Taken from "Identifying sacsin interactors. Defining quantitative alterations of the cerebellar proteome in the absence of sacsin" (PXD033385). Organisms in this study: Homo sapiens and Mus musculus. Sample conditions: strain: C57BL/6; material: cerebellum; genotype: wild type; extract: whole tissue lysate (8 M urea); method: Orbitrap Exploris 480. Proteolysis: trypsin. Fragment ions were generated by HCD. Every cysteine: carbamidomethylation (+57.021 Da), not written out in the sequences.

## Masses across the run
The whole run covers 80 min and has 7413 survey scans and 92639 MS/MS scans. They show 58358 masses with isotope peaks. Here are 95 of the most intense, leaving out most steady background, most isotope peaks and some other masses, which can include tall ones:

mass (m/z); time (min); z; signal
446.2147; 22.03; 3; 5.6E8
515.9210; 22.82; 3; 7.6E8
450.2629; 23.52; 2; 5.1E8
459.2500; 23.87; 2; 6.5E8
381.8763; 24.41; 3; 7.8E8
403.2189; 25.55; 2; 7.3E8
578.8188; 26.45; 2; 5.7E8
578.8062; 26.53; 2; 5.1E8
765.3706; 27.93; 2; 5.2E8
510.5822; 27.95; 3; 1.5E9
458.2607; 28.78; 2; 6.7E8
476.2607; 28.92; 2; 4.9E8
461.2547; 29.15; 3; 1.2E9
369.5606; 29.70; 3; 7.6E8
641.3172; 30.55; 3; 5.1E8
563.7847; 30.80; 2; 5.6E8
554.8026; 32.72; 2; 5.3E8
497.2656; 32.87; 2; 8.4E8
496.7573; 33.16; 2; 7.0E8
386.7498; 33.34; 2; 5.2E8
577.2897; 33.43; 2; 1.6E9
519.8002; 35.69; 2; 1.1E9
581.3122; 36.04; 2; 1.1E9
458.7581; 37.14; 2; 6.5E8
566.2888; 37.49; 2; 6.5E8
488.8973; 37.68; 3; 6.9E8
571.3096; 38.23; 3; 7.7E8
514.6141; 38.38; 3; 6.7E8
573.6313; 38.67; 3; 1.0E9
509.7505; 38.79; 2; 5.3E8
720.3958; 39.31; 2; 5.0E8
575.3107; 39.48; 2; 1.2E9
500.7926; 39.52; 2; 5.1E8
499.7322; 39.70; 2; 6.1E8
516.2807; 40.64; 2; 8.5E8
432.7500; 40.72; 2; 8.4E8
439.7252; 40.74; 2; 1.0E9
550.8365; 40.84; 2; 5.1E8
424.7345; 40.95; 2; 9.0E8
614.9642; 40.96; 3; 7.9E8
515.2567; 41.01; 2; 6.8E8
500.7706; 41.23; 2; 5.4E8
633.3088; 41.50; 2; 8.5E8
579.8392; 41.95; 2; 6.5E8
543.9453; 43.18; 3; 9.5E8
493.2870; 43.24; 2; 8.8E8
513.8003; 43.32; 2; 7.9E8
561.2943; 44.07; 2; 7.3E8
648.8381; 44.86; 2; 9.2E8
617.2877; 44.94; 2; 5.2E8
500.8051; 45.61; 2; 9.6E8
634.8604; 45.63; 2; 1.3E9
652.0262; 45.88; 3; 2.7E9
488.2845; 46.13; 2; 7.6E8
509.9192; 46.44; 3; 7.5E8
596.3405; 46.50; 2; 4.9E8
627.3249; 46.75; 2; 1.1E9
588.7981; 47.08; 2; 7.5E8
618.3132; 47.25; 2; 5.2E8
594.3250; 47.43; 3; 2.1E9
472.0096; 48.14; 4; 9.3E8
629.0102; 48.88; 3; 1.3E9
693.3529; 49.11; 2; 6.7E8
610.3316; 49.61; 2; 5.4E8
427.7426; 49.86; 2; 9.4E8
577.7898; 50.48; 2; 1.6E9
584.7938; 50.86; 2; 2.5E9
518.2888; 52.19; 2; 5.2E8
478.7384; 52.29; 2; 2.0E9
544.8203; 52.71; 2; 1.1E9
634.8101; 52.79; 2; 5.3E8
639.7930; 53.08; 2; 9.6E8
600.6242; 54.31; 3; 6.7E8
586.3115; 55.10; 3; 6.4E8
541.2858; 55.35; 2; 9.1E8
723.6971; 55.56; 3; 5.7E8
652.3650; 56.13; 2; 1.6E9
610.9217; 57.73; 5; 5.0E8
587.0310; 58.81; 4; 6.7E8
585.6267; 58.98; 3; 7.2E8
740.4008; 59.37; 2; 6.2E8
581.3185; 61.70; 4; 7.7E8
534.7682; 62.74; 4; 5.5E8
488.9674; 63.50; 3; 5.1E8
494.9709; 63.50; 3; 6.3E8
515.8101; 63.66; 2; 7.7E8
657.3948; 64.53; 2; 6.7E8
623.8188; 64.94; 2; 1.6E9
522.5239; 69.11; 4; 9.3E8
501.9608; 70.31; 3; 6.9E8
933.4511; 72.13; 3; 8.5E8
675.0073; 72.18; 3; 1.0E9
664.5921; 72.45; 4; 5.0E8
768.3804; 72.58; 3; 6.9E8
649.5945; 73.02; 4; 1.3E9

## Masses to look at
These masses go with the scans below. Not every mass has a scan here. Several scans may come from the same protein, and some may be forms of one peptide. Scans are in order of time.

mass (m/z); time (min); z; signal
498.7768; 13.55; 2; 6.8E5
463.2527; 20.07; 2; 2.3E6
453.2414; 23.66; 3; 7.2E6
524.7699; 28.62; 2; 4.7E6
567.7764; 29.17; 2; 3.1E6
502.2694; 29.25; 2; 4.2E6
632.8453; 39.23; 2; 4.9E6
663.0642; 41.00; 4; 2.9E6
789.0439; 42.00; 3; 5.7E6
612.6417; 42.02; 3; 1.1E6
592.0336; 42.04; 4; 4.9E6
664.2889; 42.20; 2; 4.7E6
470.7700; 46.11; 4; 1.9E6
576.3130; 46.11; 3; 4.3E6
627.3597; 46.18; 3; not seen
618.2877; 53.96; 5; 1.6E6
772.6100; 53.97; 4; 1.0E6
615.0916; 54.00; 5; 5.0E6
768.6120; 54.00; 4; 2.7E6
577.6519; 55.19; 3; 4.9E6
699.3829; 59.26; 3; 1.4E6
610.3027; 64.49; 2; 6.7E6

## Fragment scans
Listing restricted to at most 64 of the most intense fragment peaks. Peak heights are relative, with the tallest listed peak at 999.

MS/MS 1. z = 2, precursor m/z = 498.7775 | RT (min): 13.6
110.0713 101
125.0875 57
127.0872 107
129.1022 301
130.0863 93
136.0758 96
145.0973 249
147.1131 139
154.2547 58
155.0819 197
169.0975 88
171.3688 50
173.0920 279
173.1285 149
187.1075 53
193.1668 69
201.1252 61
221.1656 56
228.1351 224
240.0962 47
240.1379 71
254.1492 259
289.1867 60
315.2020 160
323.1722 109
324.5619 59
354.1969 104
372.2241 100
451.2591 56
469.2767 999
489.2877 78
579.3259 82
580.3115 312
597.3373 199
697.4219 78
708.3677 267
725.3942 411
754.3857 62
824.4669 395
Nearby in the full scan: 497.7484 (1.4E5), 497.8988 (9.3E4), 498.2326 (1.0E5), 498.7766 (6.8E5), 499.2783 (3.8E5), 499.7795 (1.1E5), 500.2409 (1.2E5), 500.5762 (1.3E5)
Interpreted peaks: y(1) (147.1131) | y(3) (315.2020) | y(4) (372.2241) | y(5) (469.2767) | y(6) (597.3373) | y(7) (725.3942) | y(8) (824.4669) | b(2) (173.0920) | y(1)-H2O (129.1022) | y(1)-NH3 (130.0863) | y(2)-NH3 (201.1252) | y(6)-NH3 (580.3115) | y(7)-NH3 (708.3677) | b(2)-H2O (155.0819) | b(3)-H2O (254.1492) | a(2) (145.0973) | PA internal (169.0975) | VQ internal (228.1351) | PGPA internal (323.1722)
Best match: ATVQQPGPAK (99%)
Source protein: Protein piccolo (Pclo, Q9QYX7)

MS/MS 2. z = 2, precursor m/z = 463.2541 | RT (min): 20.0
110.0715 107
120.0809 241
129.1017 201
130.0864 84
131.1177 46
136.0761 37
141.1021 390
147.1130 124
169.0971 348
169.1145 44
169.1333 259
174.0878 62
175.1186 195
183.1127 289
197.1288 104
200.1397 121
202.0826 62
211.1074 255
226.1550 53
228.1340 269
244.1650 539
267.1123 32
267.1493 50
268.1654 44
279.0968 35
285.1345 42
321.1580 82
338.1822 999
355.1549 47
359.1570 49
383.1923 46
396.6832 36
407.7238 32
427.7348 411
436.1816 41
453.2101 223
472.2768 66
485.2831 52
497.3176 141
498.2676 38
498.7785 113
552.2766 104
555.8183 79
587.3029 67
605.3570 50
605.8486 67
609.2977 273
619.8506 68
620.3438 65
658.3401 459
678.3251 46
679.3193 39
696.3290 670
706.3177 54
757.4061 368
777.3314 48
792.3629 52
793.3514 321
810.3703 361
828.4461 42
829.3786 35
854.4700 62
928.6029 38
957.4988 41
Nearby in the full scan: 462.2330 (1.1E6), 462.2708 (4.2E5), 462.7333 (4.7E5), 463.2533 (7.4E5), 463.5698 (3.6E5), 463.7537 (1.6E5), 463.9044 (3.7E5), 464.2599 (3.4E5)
Interpreted peaks: y(1) (147.1130) | y(2) (244.1650) | y(4) (472.2768) | y(5) (587.3029) | y(6) (658.3401) | y(7) (757.4061) | y(8)²⁺ (427.7348) | b(2) (169.0971) | b(3) (268.1654) | y(1)-H2O (129.1017) | y(1)-NH3 (130.0864) | y(2)-H2O (226.1550) | y(6)-NH3²⁺ (321.1580) | a(2) (141.1021) | PVAD internal (383.1923)
Best match: APVADVEPK (99%)
Source protein: Protein piccolo (Pclo, Q9QYX7)

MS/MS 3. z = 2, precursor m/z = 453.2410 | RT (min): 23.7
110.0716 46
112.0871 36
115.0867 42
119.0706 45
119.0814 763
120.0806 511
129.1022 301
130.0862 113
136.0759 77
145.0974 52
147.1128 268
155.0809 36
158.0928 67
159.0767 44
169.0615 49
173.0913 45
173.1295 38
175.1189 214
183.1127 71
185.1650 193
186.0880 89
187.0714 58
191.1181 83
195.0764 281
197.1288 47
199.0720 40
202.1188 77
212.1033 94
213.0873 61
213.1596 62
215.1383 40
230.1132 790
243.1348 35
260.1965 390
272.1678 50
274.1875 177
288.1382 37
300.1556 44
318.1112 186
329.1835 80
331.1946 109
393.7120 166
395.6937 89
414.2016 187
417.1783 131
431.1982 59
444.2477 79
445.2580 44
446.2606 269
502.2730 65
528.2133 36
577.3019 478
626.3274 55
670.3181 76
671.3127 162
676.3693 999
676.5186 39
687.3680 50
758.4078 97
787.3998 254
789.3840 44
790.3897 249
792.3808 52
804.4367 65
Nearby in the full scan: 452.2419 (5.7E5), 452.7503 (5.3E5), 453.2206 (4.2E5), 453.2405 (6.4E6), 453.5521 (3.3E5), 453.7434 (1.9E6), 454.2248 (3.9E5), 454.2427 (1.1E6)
Interpreted peaks: y(1) (147.1128) | y(2) (260.1965) | y(4) (446.2606) | y(5) (577.3019) | y(6) (676.3693) | b(2) (230.1132) | b(3) (329.1835) | y(1)-H2O (129.1022) | y(1)-NH3 (130.0862) | y(7)-NH3 (787.3998) | y(7)-H2O²⁺ (393.7120) | b(2)-H2O (212.1033) | b(2)-NH3 (213.0873) | a(2) (202.1188) | GE-CO internal (159.0767) | GE-H2O internal (169.0615) | GE internal (187.0714) | EI-CO internal (215.1383) | EI internal (243.1348) | VMG internal (288.1382) | GEI internal (300.1556) | MGE internal (318.1112) | VMGE internal (417.1783) | MGEI internal (431.1982)
Best match: TQVMGEIK (99%)
Source protein: Protein piccolo (Pclo, Q9QYX7)

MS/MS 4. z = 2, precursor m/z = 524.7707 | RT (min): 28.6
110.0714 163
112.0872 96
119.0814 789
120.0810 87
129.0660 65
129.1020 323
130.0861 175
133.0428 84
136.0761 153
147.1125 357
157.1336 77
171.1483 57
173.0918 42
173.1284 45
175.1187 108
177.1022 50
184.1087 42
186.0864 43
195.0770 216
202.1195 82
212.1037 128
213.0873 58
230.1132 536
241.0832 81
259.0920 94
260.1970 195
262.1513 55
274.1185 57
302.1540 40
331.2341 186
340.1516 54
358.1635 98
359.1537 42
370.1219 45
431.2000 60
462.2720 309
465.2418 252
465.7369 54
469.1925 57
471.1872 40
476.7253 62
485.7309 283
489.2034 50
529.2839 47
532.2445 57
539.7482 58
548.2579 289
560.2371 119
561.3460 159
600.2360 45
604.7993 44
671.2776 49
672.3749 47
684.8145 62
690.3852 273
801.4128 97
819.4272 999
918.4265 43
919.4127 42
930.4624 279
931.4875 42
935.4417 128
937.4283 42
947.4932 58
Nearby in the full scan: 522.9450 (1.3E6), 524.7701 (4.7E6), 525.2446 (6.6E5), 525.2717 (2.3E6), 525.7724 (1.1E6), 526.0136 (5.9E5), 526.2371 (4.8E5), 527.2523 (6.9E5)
Interpreted peaks: y(1) (147.1125) | y(2) (260.1970) | y(3) (331.2341) | y(4) (462.2720) | y(5) (561.3460) | y(6) (690.3852) | y(7) (819.4272) | y(8) (947.4932) | b(2) (230.1132) | b(3) (359.1537) | y(1)-H2O (129.1020) | y(1)-NH3 (130.0861) | y(6)-H2O (672.3749) | y(7)-H2O (801.4128) | y(8)-NH3 (930.4624) | y(8)-H2O²⁺ (465.2418) | y(8)-NH3²⁺ (465.7369) | b(2)-H2O (212.1037) | b(2)-NH3 (213.0873) | a(2) (202.1195) | EE-H2O internal (241.0832) | EE internal (259.0920) | VMA internal (302.1540) | EEV-H2O internal (340.1516) | EEV internal (358.1635) | EEVM internal (489.2034)
Best match: TQEEVMALK (99%)
Source protein: ERC protein 2 (Erc2, Q6PH08)

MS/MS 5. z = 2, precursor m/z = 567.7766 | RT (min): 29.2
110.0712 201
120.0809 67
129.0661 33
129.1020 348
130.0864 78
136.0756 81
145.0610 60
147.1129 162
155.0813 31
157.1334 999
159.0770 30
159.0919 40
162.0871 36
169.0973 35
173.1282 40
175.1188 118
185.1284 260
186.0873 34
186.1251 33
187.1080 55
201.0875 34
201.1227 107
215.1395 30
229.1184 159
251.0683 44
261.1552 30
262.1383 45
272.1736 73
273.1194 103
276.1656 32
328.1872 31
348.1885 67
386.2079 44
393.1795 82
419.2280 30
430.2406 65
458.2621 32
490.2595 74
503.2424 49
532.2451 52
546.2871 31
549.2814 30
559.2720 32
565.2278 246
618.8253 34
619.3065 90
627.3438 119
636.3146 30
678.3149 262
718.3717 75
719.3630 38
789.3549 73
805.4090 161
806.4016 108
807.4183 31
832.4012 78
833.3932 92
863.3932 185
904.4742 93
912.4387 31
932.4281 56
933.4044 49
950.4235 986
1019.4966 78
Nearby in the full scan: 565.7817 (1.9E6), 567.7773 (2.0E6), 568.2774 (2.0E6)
Interpreted peaks: y(1) (147.1129) | y(2) (262.1383) | y(3) (393.1795) | y(5) (565.2278) | y(6) (678.3149) | y(8) (863.3932) | y(9) (950.4235) | b(2) (185.1284) | b(7) (627.3438) | y(1)-H2O (129.1020) | y(1)-NH3 (130.0864) | y(9)-NH3 (933.4044) | a(2) (157.1334) | SG internal (145.0610) | IS-CO internal (173.1282) | GQ internal (186.0873) | IS internal (201.1227) | SGQ internal (273.1194)
Best match: AISGQLGDMDK (99%)
Source protein: Protein piccolo (Pclo, Q9QYX7)
Probable second peptide in the scan: IDVSVEAASGGK (2+), giving b(2) (229.1184) | y(3) (261.1552) | b(3) (328.1872) | y(4) (348.1885) | y(6) (490.2595) | y(7) (619.3065) | y(8) (718.3717) | y(9) (805.4090) | y(10) (904.4742) | y(11) (1019.4966)

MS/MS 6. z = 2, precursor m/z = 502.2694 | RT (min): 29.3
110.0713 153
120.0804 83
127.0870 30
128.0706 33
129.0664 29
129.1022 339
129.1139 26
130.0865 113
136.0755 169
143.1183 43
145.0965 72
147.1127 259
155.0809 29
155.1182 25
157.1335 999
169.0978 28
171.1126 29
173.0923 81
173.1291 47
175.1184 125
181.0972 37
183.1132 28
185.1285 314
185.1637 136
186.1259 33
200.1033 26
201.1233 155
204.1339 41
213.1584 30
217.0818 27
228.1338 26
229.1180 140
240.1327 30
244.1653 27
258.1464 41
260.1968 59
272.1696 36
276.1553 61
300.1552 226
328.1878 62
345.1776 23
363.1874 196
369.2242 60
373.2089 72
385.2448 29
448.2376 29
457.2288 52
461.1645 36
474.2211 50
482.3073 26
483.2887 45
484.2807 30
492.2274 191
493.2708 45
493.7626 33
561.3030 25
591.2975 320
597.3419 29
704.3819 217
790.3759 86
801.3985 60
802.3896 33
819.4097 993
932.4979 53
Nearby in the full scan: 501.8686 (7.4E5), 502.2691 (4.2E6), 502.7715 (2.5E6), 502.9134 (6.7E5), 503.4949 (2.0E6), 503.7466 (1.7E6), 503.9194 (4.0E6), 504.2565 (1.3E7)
Interpreted peaks: y(1) (147.1127) | y(2) (276.1553) | y(3) (363.1874) | y(4) (492.2274) | y(5) (591.2975) | y(6) (704.3819) | y(7) (819.4097) | y(8) (932.4979) | b(2) (185.1285) | b(3) (300.1552) | y(1)-H2O (129.1022) | y(1)-NH3 (130.0865) | y(2)-H2O (258.1464) | y(3)-H2O (345.1776) | y(4)-H2O (474.2211) | y(7)-H2O (801.3985) | y(7)-NH3 (802.3896) | a(2) (157.1335) | IV-CO internal (185.1637) | LD-CO internal (201.1233) | IV internal (213.1584) | ES internal (217.0818) | LD internal (229.1180) | DIV internal (328.1878) | DIVE internal (457.2288)
Best match: ALDIVESEK (99%)
Source protein: Exportin-5 (Xpo5, Q924C1)

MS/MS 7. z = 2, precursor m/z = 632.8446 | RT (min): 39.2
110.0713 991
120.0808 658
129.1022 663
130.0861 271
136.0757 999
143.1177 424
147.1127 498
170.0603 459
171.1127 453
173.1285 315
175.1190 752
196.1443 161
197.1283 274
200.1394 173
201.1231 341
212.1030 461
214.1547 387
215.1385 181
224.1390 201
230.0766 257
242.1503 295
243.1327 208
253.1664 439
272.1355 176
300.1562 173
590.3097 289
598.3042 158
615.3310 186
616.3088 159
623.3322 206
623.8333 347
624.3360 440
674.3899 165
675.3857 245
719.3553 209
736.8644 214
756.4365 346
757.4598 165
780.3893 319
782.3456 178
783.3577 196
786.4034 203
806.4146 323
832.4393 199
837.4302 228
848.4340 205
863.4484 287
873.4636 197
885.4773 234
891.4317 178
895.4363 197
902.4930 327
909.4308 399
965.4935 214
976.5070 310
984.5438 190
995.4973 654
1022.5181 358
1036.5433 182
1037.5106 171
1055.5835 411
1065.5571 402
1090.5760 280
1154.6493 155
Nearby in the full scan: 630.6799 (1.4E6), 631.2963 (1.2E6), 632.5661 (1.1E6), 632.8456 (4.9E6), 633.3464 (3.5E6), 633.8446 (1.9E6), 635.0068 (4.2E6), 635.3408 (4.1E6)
Interpreted peaks: y(1) (175.1190) | y(5) (590.3097) | y(6) (719.3553) | y(7) (832.4393) | y(8) (995.4973) | b(5) (675.3857) | b(7) (863.4484) | b(9) (1090.5760) | y(2)-NH3 (272.1355) | b(2)-NH3 (253.1664) | precursor-NH3²⁺ (624.3360) | Y immonium (136.0757)
Best match: LRYLEMGINR (99%)
Source protein: Protein piccolo (Pclo, Q9QYX7)

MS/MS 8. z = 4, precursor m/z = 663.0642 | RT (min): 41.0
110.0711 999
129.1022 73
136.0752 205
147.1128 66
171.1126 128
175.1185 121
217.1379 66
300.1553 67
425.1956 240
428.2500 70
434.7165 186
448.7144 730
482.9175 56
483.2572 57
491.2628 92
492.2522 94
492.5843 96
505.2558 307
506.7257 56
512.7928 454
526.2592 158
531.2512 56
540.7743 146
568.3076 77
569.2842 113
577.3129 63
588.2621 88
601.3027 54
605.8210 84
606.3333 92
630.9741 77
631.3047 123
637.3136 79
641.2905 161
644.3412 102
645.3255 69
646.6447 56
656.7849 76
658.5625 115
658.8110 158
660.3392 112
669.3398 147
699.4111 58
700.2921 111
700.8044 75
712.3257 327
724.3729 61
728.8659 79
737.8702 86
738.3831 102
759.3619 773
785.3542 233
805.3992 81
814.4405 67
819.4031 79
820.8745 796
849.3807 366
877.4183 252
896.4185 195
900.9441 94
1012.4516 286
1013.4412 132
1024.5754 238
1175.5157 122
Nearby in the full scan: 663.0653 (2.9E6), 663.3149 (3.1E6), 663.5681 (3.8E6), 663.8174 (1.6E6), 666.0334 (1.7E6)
Interpreted peaks: y(1) (175.1185) | y(4) (526.2592) | y(5) (641.2905) | y(6) (712.3257) | y(7) (849.3807) | y(7)²⁺ (425.1956) | y(8) (1012.4516) | y(8)²⁺ (506.7257) | y(9) (1175.5157) | y(9)²⁺ (588.2621) | y(10)²⁺ (656.7849) | y(13)²⁺ (785.3542) | y(14)²⁺ (820.8745) | y(15)²⁺ (877.4183) | y(16)³⁺ (630.9741) | b(5) (531.2512) | b(6) (644.3412) | b(7) (759.3619) | b(8) (896.4185) | b(8)²⁺ (448.7144) | b(9)²⁺ (505.2558) | b(10)²⁺ (540.7743) | b(11)²⁺ (569.2842) | b(13)²⁺ (669.3398) | b(14)²⁺ (737.8702) | b(14)³⁺ (492.2522) | b(15)²⁺ (819.4031) | b(16)²⁺ (900.9441) | b(17)³⁺ (646.6447) | b(13)-H2O²⁺ (660.3392) | b(14)-H2O²⁺ (728.8659) | precursor-H2O⁴⁺ (658.5625) | precursor-NH3⁴⁺ (658.8110) | GL internal (171.1126) | H immonium (110.0711) | Y immonium (136.0752) | b(14)³⁺ iso1 (492.5843) | y(16)³⁺ iso1 (631.3047)
Best match: RGTESLDHLAGLSHYYHADTSYR (99%)
Source protein: Protein piccolo (Pclo, Q9QYX7)

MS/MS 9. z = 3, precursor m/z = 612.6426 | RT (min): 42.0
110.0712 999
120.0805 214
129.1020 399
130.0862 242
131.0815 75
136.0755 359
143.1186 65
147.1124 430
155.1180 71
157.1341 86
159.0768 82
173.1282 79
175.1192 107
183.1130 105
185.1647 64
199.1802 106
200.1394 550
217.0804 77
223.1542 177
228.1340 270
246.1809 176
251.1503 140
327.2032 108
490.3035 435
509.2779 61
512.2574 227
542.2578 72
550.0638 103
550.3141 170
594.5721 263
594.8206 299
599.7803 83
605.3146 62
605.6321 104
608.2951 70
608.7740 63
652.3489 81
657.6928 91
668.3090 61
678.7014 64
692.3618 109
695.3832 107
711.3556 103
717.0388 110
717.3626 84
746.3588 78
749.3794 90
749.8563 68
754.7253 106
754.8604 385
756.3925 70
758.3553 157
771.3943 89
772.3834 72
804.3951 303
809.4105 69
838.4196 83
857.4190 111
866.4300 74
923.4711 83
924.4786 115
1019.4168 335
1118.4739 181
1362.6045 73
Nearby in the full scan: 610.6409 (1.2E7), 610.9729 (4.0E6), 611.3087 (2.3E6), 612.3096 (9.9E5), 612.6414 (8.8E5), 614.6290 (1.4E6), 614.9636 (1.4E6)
Interpreted peaks: y(1) (147.1124) | y(2) (246.1809) | y(4) (490.3035) | y(6) (692.3618) | y(13)²⁺ (754.8604) | y(14)²⁺ (804.3951) | b(2) (228.1340) | b(3) (327.2032) | b(6) (695.3832) | b(8) (923.4711) | y(1)-H2O (129.1020) | y(1)-NH3 (130.0862) | a(2) (200.1394) | F immonium (120.0805) | Y immonium (136.0755) | b(8) iso1 (924.4786)
Best match: NLVPRDNNGYSDPFVK at M+1 (99%)
Source protein: Protein piccolo (Pclo, Q9QYX7)

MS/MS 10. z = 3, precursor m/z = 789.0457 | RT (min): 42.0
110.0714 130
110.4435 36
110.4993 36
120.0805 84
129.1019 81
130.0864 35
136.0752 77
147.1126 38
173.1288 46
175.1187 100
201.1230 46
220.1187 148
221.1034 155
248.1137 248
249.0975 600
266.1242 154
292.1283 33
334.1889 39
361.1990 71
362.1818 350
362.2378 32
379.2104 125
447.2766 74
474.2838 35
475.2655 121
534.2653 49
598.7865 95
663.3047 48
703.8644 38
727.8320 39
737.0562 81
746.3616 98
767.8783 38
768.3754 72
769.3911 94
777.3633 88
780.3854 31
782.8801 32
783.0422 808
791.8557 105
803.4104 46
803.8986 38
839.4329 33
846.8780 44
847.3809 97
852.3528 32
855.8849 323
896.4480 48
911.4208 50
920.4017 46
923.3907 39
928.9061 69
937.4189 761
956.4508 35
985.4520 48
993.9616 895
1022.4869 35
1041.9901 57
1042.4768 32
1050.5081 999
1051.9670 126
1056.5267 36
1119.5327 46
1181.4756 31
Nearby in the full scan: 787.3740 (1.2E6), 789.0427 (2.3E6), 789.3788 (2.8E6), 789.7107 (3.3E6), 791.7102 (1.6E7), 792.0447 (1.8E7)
Interpreted peaks: y(1) (175.1187) | y(7) (911.4208) | y(8)²⁺ (534.2653) | y(9)²⁺ (598.7865) | y(10)²⁺ (663.3047) | y(11)²⁺ (727.8320) | y(12)²⁺ (791.8557) | y(13)²⁺ (855.8849) | y(14)²⁺ (937.4189) | y(15)²⁺ (993.9616) | y(16)²⁺ (1050.5081) | y(17)³⁺ (746.3616) | b(2) (266.1242) | b(3) (379.2104) | y(13)-H2O²⁺ (846.8780) | y(13)-NH3²⁺ (847.3809) | y(14)-NH3²⁺ (928.9061) | y(15)-NH3²⁺ (985.4520) | y(16)-NH3²⁺ (1041.9901) | b(2)-H2O (248.1137) | b(2)-NH3 (249.0975) | b(3)-H2O (361.1990) | b(3)-NH3 (362.1818) | b(4)-H2O (474.2838) | b(4)-NH3 (475.2655) | b(12)-H2O²⁺ (782.8801) | b(15)-NH3²⁺ (956.4508) | precursor-H2O³⁺ (783.0422) | YQ internal (292.1283) | H immonium (110.0714) | F immonium (120.0805) | Y immonium (136.0752)
Best match: QHLLYQQEEERQAQFMMR (99%)
Source protein: Protein piccolo (Pclo, Q9QYX7)

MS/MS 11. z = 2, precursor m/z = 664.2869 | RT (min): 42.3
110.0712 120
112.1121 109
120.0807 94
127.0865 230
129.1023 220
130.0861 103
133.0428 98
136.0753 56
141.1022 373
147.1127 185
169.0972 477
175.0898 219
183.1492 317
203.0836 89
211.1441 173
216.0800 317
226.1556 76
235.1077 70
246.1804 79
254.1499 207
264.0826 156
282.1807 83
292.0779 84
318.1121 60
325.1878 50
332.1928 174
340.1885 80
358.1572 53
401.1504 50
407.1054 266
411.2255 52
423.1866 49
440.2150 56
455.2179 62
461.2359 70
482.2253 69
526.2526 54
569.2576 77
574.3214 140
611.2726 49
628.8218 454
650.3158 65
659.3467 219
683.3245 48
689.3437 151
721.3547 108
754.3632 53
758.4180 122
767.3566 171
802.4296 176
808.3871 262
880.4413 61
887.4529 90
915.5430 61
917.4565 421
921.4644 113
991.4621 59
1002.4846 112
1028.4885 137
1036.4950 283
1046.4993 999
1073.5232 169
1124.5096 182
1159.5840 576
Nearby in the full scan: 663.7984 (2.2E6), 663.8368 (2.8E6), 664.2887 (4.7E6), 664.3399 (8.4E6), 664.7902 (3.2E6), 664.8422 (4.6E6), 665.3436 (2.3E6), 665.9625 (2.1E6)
Interpreted peaks: y(1) (147.1127) | y(2) (246.1804) | y(6) (650.3158) | y(7) (721.3547) | y(8) (808.3871) | y(9) (921.4644) | y(9)²⁺ (461.2359) | y(10) (1036.4950) | b(2) (292.0779) | b(3) (407.1054) | y(1)-H2O (129.1023) | y(1)-NH3 (130.0861) | a(1) (133.0428) | a(2) (264.0826)
Best match: CMDLSASAMDVK (99%)
Source protein: Protein piccolo (Pclo, Q9QYX7)
Probable second peptide in the scan: APIEDLDLEGQK (2+), giving b(2) (169.0972) | b(3) (282.1807) | y(3) (332.1928) | b(4) (411.2255) | b(5) (526.2526) | y(5) (574.3214) | y(6) (689.3437) | b(7) (754.3632) | y(7) (802.4296) | y(8) (917.4565) | y(9) (1046.4993) | y(10) (1159.5840)

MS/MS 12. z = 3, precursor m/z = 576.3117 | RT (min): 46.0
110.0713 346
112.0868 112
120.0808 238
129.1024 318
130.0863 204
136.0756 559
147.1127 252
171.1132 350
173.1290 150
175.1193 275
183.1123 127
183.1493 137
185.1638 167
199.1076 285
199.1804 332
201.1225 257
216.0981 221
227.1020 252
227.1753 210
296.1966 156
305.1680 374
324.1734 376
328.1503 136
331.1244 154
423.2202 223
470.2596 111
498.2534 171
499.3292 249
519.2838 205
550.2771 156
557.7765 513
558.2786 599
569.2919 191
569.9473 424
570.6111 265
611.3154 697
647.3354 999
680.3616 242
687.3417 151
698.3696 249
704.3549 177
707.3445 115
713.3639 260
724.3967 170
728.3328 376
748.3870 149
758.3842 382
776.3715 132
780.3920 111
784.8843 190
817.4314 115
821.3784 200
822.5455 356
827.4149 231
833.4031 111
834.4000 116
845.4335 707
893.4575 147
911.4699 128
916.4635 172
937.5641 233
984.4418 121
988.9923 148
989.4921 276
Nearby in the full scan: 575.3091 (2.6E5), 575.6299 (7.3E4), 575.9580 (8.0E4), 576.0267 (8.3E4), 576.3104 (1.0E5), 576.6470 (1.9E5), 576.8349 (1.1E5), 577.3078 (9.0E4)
Interpreted peaks: y(1) (147.1127) | y(5) (550.2771) | y(6) (647.3354) | y(6)²⁺ (324.1734) | y(7) (748.3870) | y(8) (845.4335) | y(8)²⁺ (423.2202) | y(9) (916.4635) | b(2) (201.1225) | b(7) (698.3696) | y(1)-H2O (129.1024) | y(1)-NH3 (130.0863) | y(8)-H2O (827.4149) | b(2)-H2O (183.1123) | b(3)-H2O (296.1966) | b(7)-H2O (680.3616) | a(2) (173.1290) | PET internal (328.1503) | PETGL internal (498.2534) | PETGLA internal (569.2919)
Best match: ISLPETGLAPTPSSQTK (99%)
Source protein: Protein piccolo (Pclo, Q9QYX7)

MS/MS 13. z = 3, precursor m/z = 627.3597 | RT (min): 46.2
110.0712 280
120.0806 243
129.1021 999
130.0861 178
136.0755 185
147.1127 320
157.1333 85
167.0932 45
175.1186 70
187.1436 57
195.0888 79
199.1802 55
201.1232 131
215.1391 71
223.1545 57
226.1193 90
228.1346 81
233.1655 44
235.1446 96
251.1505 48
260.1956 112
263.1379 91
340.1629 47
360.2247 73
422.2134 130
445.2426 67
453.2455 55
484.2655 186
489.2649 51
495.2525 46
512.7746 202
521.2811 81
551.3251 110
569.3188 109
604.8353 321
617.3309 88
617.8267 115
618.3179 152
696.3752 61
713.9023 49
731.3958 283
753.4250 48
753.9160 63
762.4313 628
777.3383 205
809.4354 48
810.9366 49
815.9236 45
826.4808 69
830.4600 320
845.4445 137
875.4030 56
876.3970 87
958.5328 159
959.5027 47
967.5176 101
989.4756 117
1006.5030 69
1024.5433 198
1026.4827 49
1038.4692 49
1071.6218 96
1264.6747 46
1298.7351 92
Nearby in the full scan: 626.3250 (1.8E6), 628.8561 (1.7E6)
Interpreted peaks: y(1) (147.1127) | y(2) (260.1956) | y(6) (731.3958) | y(7) (845.4445) | y(8) (958.5328) | y(9) (1071.6218) | y(11) (1298.7351) | y(12)²⁺ (713.9023) | y(13)²⁺ (762.4313) | y(14)²⁺ (826.4808) | b(6) (696.3752) | b(14)²⁺ (810.9366) | y(1)-H2O (129.1021) | y(1)-NH3 (130.0861) | y(13)-H2O²⁺ (753.4250) | y(13)-NH3²⁺ (753.9160) | a(2) (201.1232) | PQN internal (340.1629) | PQNL internal (453.2455)
Best match: DLKPQNLLINERGELK (99%)
Source protein: Cyclin-dependent kinase 16 (Cdk16, Q04735) (or a close relative)

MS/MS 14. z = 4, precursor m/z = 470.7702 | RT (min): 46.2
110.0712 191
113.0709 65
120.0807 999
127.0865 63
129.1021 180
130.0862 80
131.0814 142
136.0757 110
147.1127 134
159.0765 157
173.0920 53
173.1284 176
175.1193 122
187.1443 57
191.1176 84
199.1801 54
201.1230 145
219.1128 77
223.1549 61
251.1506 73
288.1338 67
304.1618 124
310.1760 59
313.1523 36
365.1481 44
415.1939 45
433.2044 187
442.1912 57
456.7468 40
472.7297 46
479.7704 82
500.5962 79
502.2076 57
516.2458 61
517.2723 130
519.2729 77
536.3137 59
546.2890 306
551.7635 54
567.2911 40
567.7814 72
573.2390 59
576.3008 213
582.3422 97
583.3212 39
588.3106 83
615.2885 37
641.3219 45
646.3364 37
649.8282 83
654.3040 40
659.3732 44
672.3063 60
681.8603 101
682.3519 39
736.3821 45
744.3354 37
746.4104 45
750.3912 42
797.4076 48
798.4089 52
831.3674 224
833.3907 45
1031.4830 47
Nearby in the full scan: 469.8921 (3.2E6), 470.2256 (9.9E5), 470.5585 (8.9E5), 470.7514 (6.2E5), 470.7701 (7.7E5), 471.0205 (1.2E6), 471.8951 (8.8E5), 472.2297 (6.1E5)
Interpreted peaks: y(1) (147.1127) | y(8)²⁺ (479.7704) | y(9)²⁺ (536.3137) | b(13)²⁺ (746.4104) | y(1)-H2O (129.1021) | y(1)-NH3 (130.0862) | a(2) (201.1230)
Best match: DLKPQNLLINERGELK (90%)
Source protein: Cyclin-dependent kinase 16 (Cdk16, Q04735) (or a close relative)

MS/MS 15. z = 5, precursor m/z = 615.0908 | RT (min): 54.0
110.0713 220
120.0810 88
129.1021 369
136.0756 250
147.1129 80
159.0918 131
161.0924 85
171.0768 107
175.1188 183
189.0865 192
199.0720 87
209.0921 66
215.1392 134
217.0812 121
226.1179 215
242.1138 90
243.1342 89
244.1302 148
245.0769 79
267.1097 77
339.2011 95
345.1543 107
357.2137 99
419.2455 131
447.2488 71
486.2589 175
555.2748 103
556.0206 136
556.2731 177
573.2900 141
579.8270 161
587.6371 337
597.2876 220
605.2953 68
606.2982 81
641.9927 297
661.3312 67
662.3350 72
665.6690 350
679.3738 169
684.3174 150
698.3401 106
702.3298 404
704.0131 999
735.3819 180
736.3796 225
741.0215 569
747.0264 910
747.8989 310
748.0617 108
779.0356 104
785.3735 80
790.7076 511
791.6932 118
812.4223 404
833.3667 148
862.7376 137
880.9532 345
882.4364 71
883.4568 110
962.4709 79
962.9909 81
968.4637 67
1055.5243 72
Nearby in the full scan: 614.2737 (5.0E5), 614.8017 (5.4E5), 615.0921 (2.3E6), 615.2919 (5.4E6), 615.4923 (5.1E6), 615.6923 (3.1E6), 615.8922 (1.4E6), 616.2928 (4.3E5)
Interpreted peaks: y(1) (175.1188) | y(3) (419.2455) | y(5) (662.3350) | y(9)²⁺ (579.8270) | y(11)²⁺ (679.3738) | y(12)²⁺ (747.8989) | y(13)²⁺ (812.4223) | y(14)²⁺ (880.9532) | y(14)³⁺ (587.6371) | y(15)²⁺ (962.4709) | y(15)³⁺ (641.9927) | y(16)³⁺ (665.6690) | y(17)²⁺ (1055.5243) | y(17)³⁺ (704.0131) | y(18)³⁺ (747.0264) | y(19)³⁺ (790.7076) | y(21)³⁺ (862.7376) | b(2) (244.1302) | b(3) (357.2137) | b(4) (486.2589) | b(5) (573.2900) | b(6) (702.3298) | b(7) (833.3667) | b(2)-H2O (226.1179) | b(3)-H2O (339.2011) | b(5)-H2O (555.2748) | b(6)-H2O (684.3174) | ES-CO internal (189.0865) | ES-H2O internal (199.0720) | LE-CO internal (215.1392) | ES internal (217.0812) | LE internal (243.1342) | ED internal (245.0769) | HE internal (267.1097) | H immonium (110.0713) | Y immonium (136.0756)
Best match: DKLESEMEDAYHEHQANLLRQDLMR (99%)
Source protein: Splicing factor, proline- and glutamine-rich (Sfpq, Q8VIJ6)

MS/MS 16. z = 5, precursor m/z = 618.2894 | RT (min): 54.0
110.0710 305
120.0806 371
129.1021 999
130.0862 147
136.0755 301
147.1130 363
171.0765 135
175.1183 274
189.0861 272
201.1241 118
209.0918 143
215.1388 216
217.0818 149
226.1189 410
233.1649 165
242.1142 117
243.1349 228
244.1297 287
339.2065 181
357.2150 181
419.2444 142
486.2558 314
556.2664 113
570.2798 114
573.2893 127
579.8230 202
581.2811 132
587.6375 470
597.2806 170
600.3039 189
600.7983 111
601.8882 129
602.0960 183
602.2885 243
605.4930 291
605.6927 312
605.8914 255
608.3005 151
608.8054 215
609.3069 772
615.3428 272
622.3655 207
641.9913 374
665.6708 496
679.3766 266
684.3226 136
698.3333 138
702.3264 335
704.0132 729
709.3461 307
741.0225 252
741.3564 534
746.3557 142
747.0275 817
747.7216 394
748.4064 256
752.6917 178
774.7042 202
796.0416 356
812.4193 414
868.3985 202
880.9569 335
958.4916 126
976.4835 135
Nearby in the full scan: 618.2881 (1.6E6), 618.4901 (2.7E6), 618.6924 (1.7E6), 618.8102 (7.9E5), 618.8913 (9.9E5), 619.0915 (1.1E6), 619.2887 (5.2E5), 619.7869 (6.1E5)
Compared with scan 15, the neutral mass is about 15.99 Da heavier. Recurring here: that scan's y(11)²⁺, y(13)²⁺, y(14)²⁺, y(14)³⁺, y(15)³⁺, y(16)³⁺, y(17)³⁺ and y(18)³⁺. Shifted by that mass, divided by the ion's charge: that scan's y(19)³⁺ to 796.0416.
Interpreted peaks: y(1) (175.1183) | y(3) (419.2444) | y(9)²⁺ (579.8230) | y(10)²⁺ (615.3428) | y(11)²⁺ (679.3766) | y(13)²⁺ (812.4193) | y(14)²⁺ (880.9569) | y(14)³⁺ (587.6375) | y(15)³⁺ (641.9913) | y(16)³⁺ (665.6708) | y(17)³⁺ (704.0132) | y(18)³⁺ (747.0275) | y(19)³⁺ (796.0416) | b(2) (244.1297) | b(3) (357.2150) | b(4) (486.2558) | b(5) (573.2893) | b(6) (702.3264) | b(2)-H2O (226.1189) | b(3)-H2O (339.2065) | b(5)-NH3 (556.2664) | b(6)-H2O (684.3226) | precursor-CH4SO⁵⁺ (605.4930) | ES-CO internal (189.0861) | LE-CO internal (215.1388) | ES internal (217.0818) | LE internal (243.1349) | H immonium (110.0710) | Y immonium (136.0755) | precursor-CH4SO⁵⁺ iso1 (605.6927) | precursor-CH4SO⁵⁺ iso2 (605.8914)
Best match: DKLESEM[Oxidation]EDAYHEHQANLLRQDLMR (99%)
Source protein: Splicing factor, proline- and glutamine-rich (Sfpq, Q8VIJ6)

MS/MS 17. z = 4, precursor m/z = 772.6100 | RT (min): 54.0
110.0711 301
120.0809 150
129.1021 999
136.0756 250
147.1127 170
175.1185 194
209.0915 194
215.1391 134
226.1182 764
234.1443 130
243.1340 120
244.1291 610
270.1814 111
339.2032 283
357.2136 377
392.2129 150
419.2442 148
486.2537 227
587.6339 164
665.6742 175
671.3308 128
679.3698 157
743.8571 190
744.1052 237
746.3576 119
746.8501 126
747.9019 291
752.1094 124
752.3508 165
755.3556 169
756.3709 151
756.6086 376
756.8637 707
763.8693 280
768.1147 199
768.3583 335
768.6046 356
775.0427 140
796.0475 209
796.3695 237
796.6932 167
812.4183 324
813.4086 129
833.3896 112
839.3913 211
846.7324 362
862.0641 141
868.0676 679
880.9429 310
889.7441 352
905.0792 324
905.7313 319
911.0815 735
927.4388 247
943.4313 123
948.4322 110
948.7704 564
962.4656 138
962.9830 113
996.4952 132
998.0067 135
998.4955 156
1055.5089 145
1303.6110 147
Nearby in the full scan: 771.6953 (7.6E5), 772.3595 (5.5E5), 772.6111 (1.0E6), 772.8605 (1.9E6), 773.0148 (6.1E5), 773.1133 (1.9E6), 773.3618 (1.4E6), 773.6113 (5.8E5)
Same neutral mass as scan 16, at another charge and at about the same time. Recurring here: scan 16's y(1), y(3), y(11)²⁺, y(13)²⁺, y(14)²⁺, y(14)³⁺, y(16)³⁺ and y(19)³⁺.
Interpreted peaks: y(1) (175.1185) | y(3) (419.2442) | y(11)²⁺ (679.3698) | y(12)²⁺ (747.9019) | y(13)²⁺ (812.4183) | y(14)²⁺ (880.9429) | y(14)³⁺ (587.6339) | y(15)²⁺ (962.4656) | y(16)²⁺ (998.0067) | y(16)³⁺ (665.6742) | y(17)²⁺ (1055.5089) | y(19)³⁺ (796.0475) | y(21)³⁺ (868.0676) | y(22)³⁺ (911.0815) | y(23)³⁺ (948.7704) | y(24)⁴⁺ (743.8571) | b(2) (244.1291) | b(3) (357.2136) | b(4) (486.2537) | b(2)-H2O (226.1182) | b(3)-H2O (339.2032) | precursor-CH4SO⁴⁺ (756.6086) | precursor-H2O⁴⁺ (768.1147) | precursor-NH3⁴⁺ (768.3583) | LE-CO internal (215.1391) | LE internal (243.1340) | H immonium (110.0711) | Y immonium (136.0756) | y(24)⁴⁺ iso1 (744.1052) | precursor-CH4SO⁴⁺ iso1 (756.8637) | precursor-NH3⁴⁺ iso1 (768.6046)
Best match: DKLESEM[Oxidation]EDAYHEHQANLLRQDLMR (99%)
Source protein: Splicing factor, proline- and glutamine-rich (Sfpq, Q8VIJ6)

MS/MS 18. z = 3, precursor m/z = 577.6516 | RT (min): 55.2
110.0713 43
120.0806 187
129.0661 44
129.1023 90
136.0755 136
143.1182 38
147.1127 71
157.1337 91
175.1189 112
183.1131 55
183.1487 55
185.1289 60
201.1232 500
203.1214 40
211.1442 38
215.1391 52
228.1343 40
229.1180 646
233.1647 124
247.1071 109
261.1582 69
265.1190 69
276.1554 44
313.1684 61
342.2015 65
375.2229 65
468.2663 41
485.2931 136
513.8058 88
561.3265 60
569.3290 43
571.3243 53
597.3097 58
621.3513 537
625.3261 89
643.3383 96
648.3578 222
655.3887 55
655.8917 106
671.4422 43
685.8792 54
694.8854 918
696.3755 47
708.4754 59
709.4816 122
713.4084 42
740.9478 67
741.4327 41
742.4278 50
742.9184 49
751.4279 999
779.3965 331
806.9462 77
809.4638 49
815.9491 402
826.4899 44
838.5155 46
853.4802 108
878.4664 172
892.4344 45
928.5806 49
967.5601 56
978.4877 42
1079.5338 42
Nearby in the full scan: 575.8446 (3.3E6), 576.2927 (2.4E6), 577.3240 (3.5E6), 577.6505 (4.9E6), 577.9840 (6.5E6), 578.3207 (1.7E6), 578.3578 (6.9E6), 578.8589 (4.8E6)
Interpreted peaks: y(1) (147.1127) | y(2) (276.1554) | y(3) (375.2229) | y(5) (561.3265) | y(6) (648.3578) | y(7) (779.3965) | y(8) (878.4664) | b(6) (643.3383) | b(8) (853.4802) | y(1)-H2O (129.1023) | b(6)-H2O (625.3261)
Best match: VSLQQSPLVMSSVVEK (90%)
Source protein: Protein piccolo (Pclo, Q9QYX7)

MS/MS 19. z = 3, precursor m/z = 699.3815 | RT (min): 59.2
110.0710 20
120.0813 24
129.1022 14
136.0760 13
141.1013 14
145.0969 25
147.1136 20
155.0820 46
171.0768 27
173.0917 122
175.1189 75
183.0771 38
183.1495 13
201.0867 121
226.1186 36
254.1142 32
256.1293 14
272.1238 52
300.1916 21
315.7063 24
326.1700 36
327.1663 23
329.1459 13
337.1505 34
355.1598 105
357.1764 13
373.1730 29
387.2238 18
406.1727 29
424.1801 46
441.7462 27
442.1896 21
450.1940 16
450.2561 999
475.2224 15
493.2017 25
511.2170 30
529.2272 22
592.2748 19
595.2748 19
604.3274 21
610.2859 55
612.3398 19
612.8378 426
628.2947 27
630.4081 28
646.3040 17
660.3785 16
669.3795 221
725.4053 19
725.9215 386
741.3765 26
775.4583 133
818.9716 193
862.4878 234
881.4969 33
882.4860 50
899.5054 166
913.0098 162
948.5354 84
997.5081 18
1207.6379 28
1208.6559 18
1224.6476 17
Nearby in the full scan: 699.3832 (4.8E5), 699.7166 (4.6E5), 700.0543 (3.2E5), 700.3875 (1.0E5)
Interpreted peaks: y(1) (175.1189) | y(5) (630.4081) | y(5)²⁺ (315.7063) | y(8) (899.5054) | y(8)²⁺ (450.2561) | y(11)²⁺ (612.8378) | y(12)²⁺ (669.3795) | y(13)²⁺ (725.9215) | y(14)²⁺ (775.4583) | y(15)²⁺ (818.9716) | y(16)²⁺ (862.4878) | y(17)²⁺ (913.0098) | y(18)²⁺ (948.5354) | b(2) (201.0867) | b(3) (272.1238) | b(4) (373.1730) | b(7) (646.3040) | y(8)-H2O (881.4969) | y(8)-NH3 (882.4860) | y(8)-NH3²⁺ (441.7462) | y(9)-NH3 (997.5081) | y(11)-NH3 (1207.6379) | y(11)-NH3²⁺ (604.3274) | y(12)-H2O²⁺ (660.3785) | b(2)-H2O (183.0771) | b(3)-H2O (254.1142) | b(4)-H2O (355.1598) | b(5)-H2O (442.1896) | b(6)-H2O (529.2272) | b(7)-H2O (628.2947) | b(8)-H2O (741.3765) | a(2) (173.0917) | PG internal (155.0820) | SVL internal (300.1916) | PLD internal (326.1700) | SSVL internal (387.2238) | PLDPGD internal (595.2748)
Best match: EAATSSVLLPLDPGDRVSLR (99%)
Source protein: Cerebellin-3 (Cbln3, Q9JHG0)

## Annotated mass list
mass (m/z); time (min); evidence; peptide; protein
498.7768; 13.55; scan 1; ATVQQPGPAK; Pclo
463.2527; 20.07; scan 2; APVADVEPK; Pclo
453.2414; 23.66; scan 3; TQVMGEIK; Pclo
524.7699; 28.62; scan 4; TQEEVMALK; Erc2
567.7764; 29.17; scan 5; AISGQLGDMDK; Pclo
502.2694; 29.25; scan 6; ALDIVESEK; Xpo5
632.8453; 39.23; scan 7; LRYLEMGINR; Pclo
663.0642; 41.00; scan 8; RGTESLDHLAGLSHYYHADTSYR; Pclo
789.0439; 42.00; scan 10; QHLLYQQEEERQAQFMMR; Pclo
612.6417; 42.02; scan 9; NLVPRDNNGYSDPFVK at M+1; Pclo
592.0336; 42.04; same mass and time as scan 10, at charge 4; QHLLYQQEEERQAQFMMR; Pclo
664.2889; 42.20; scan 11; CMDLSASAMDVK; Pclo
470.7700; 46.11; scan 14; DLKPQNLLINERGELK; Cdk16 (or a close relative)
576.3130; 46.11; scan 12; ISLPETGLAPTPSSQTK; Pclo
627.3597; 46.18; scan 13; DLKPQNLLINERGELK; Cdk16 (or a close relative)
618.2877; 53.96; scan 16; DKLESEM[Oxidation]EDAYHEHQANLLRQDLMR; Sfpq
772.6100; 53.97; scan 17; DKLESEM[Oxidation]EDAYHEHQANLLRQDLMR; Sfpq
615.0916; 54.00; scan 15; DKLESEMEDAYHEHQANLLRQDLMR; Sfpq
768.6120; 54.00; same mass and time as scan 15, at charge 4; DKLESEMEDAYHEHQANLLRQDLMR; Sfpq
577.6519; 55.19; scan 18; VSLQQSPLVMSSVVEK; Pclo
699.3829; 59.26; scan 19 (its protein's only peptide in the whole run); EAATSSVLLPLDPGDRVSLR; Cbln3 (rests on one peptide)
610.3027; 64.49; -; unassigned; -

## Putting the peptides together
- Scans 1, 2, 3, 5, 7, 8, 9, 10, 11, 12 and 18: 11 peptides of Protein piccolo (Pclo, Q9QYX7). These scans cover residues 279-288, 690-698, 1052-1062, 2267-2283, 2672-2683, 3194-3211, 3726-3735, 4062-4084, 4559-4574, 4646-4661 and 4931-4938 of its 5068 residues.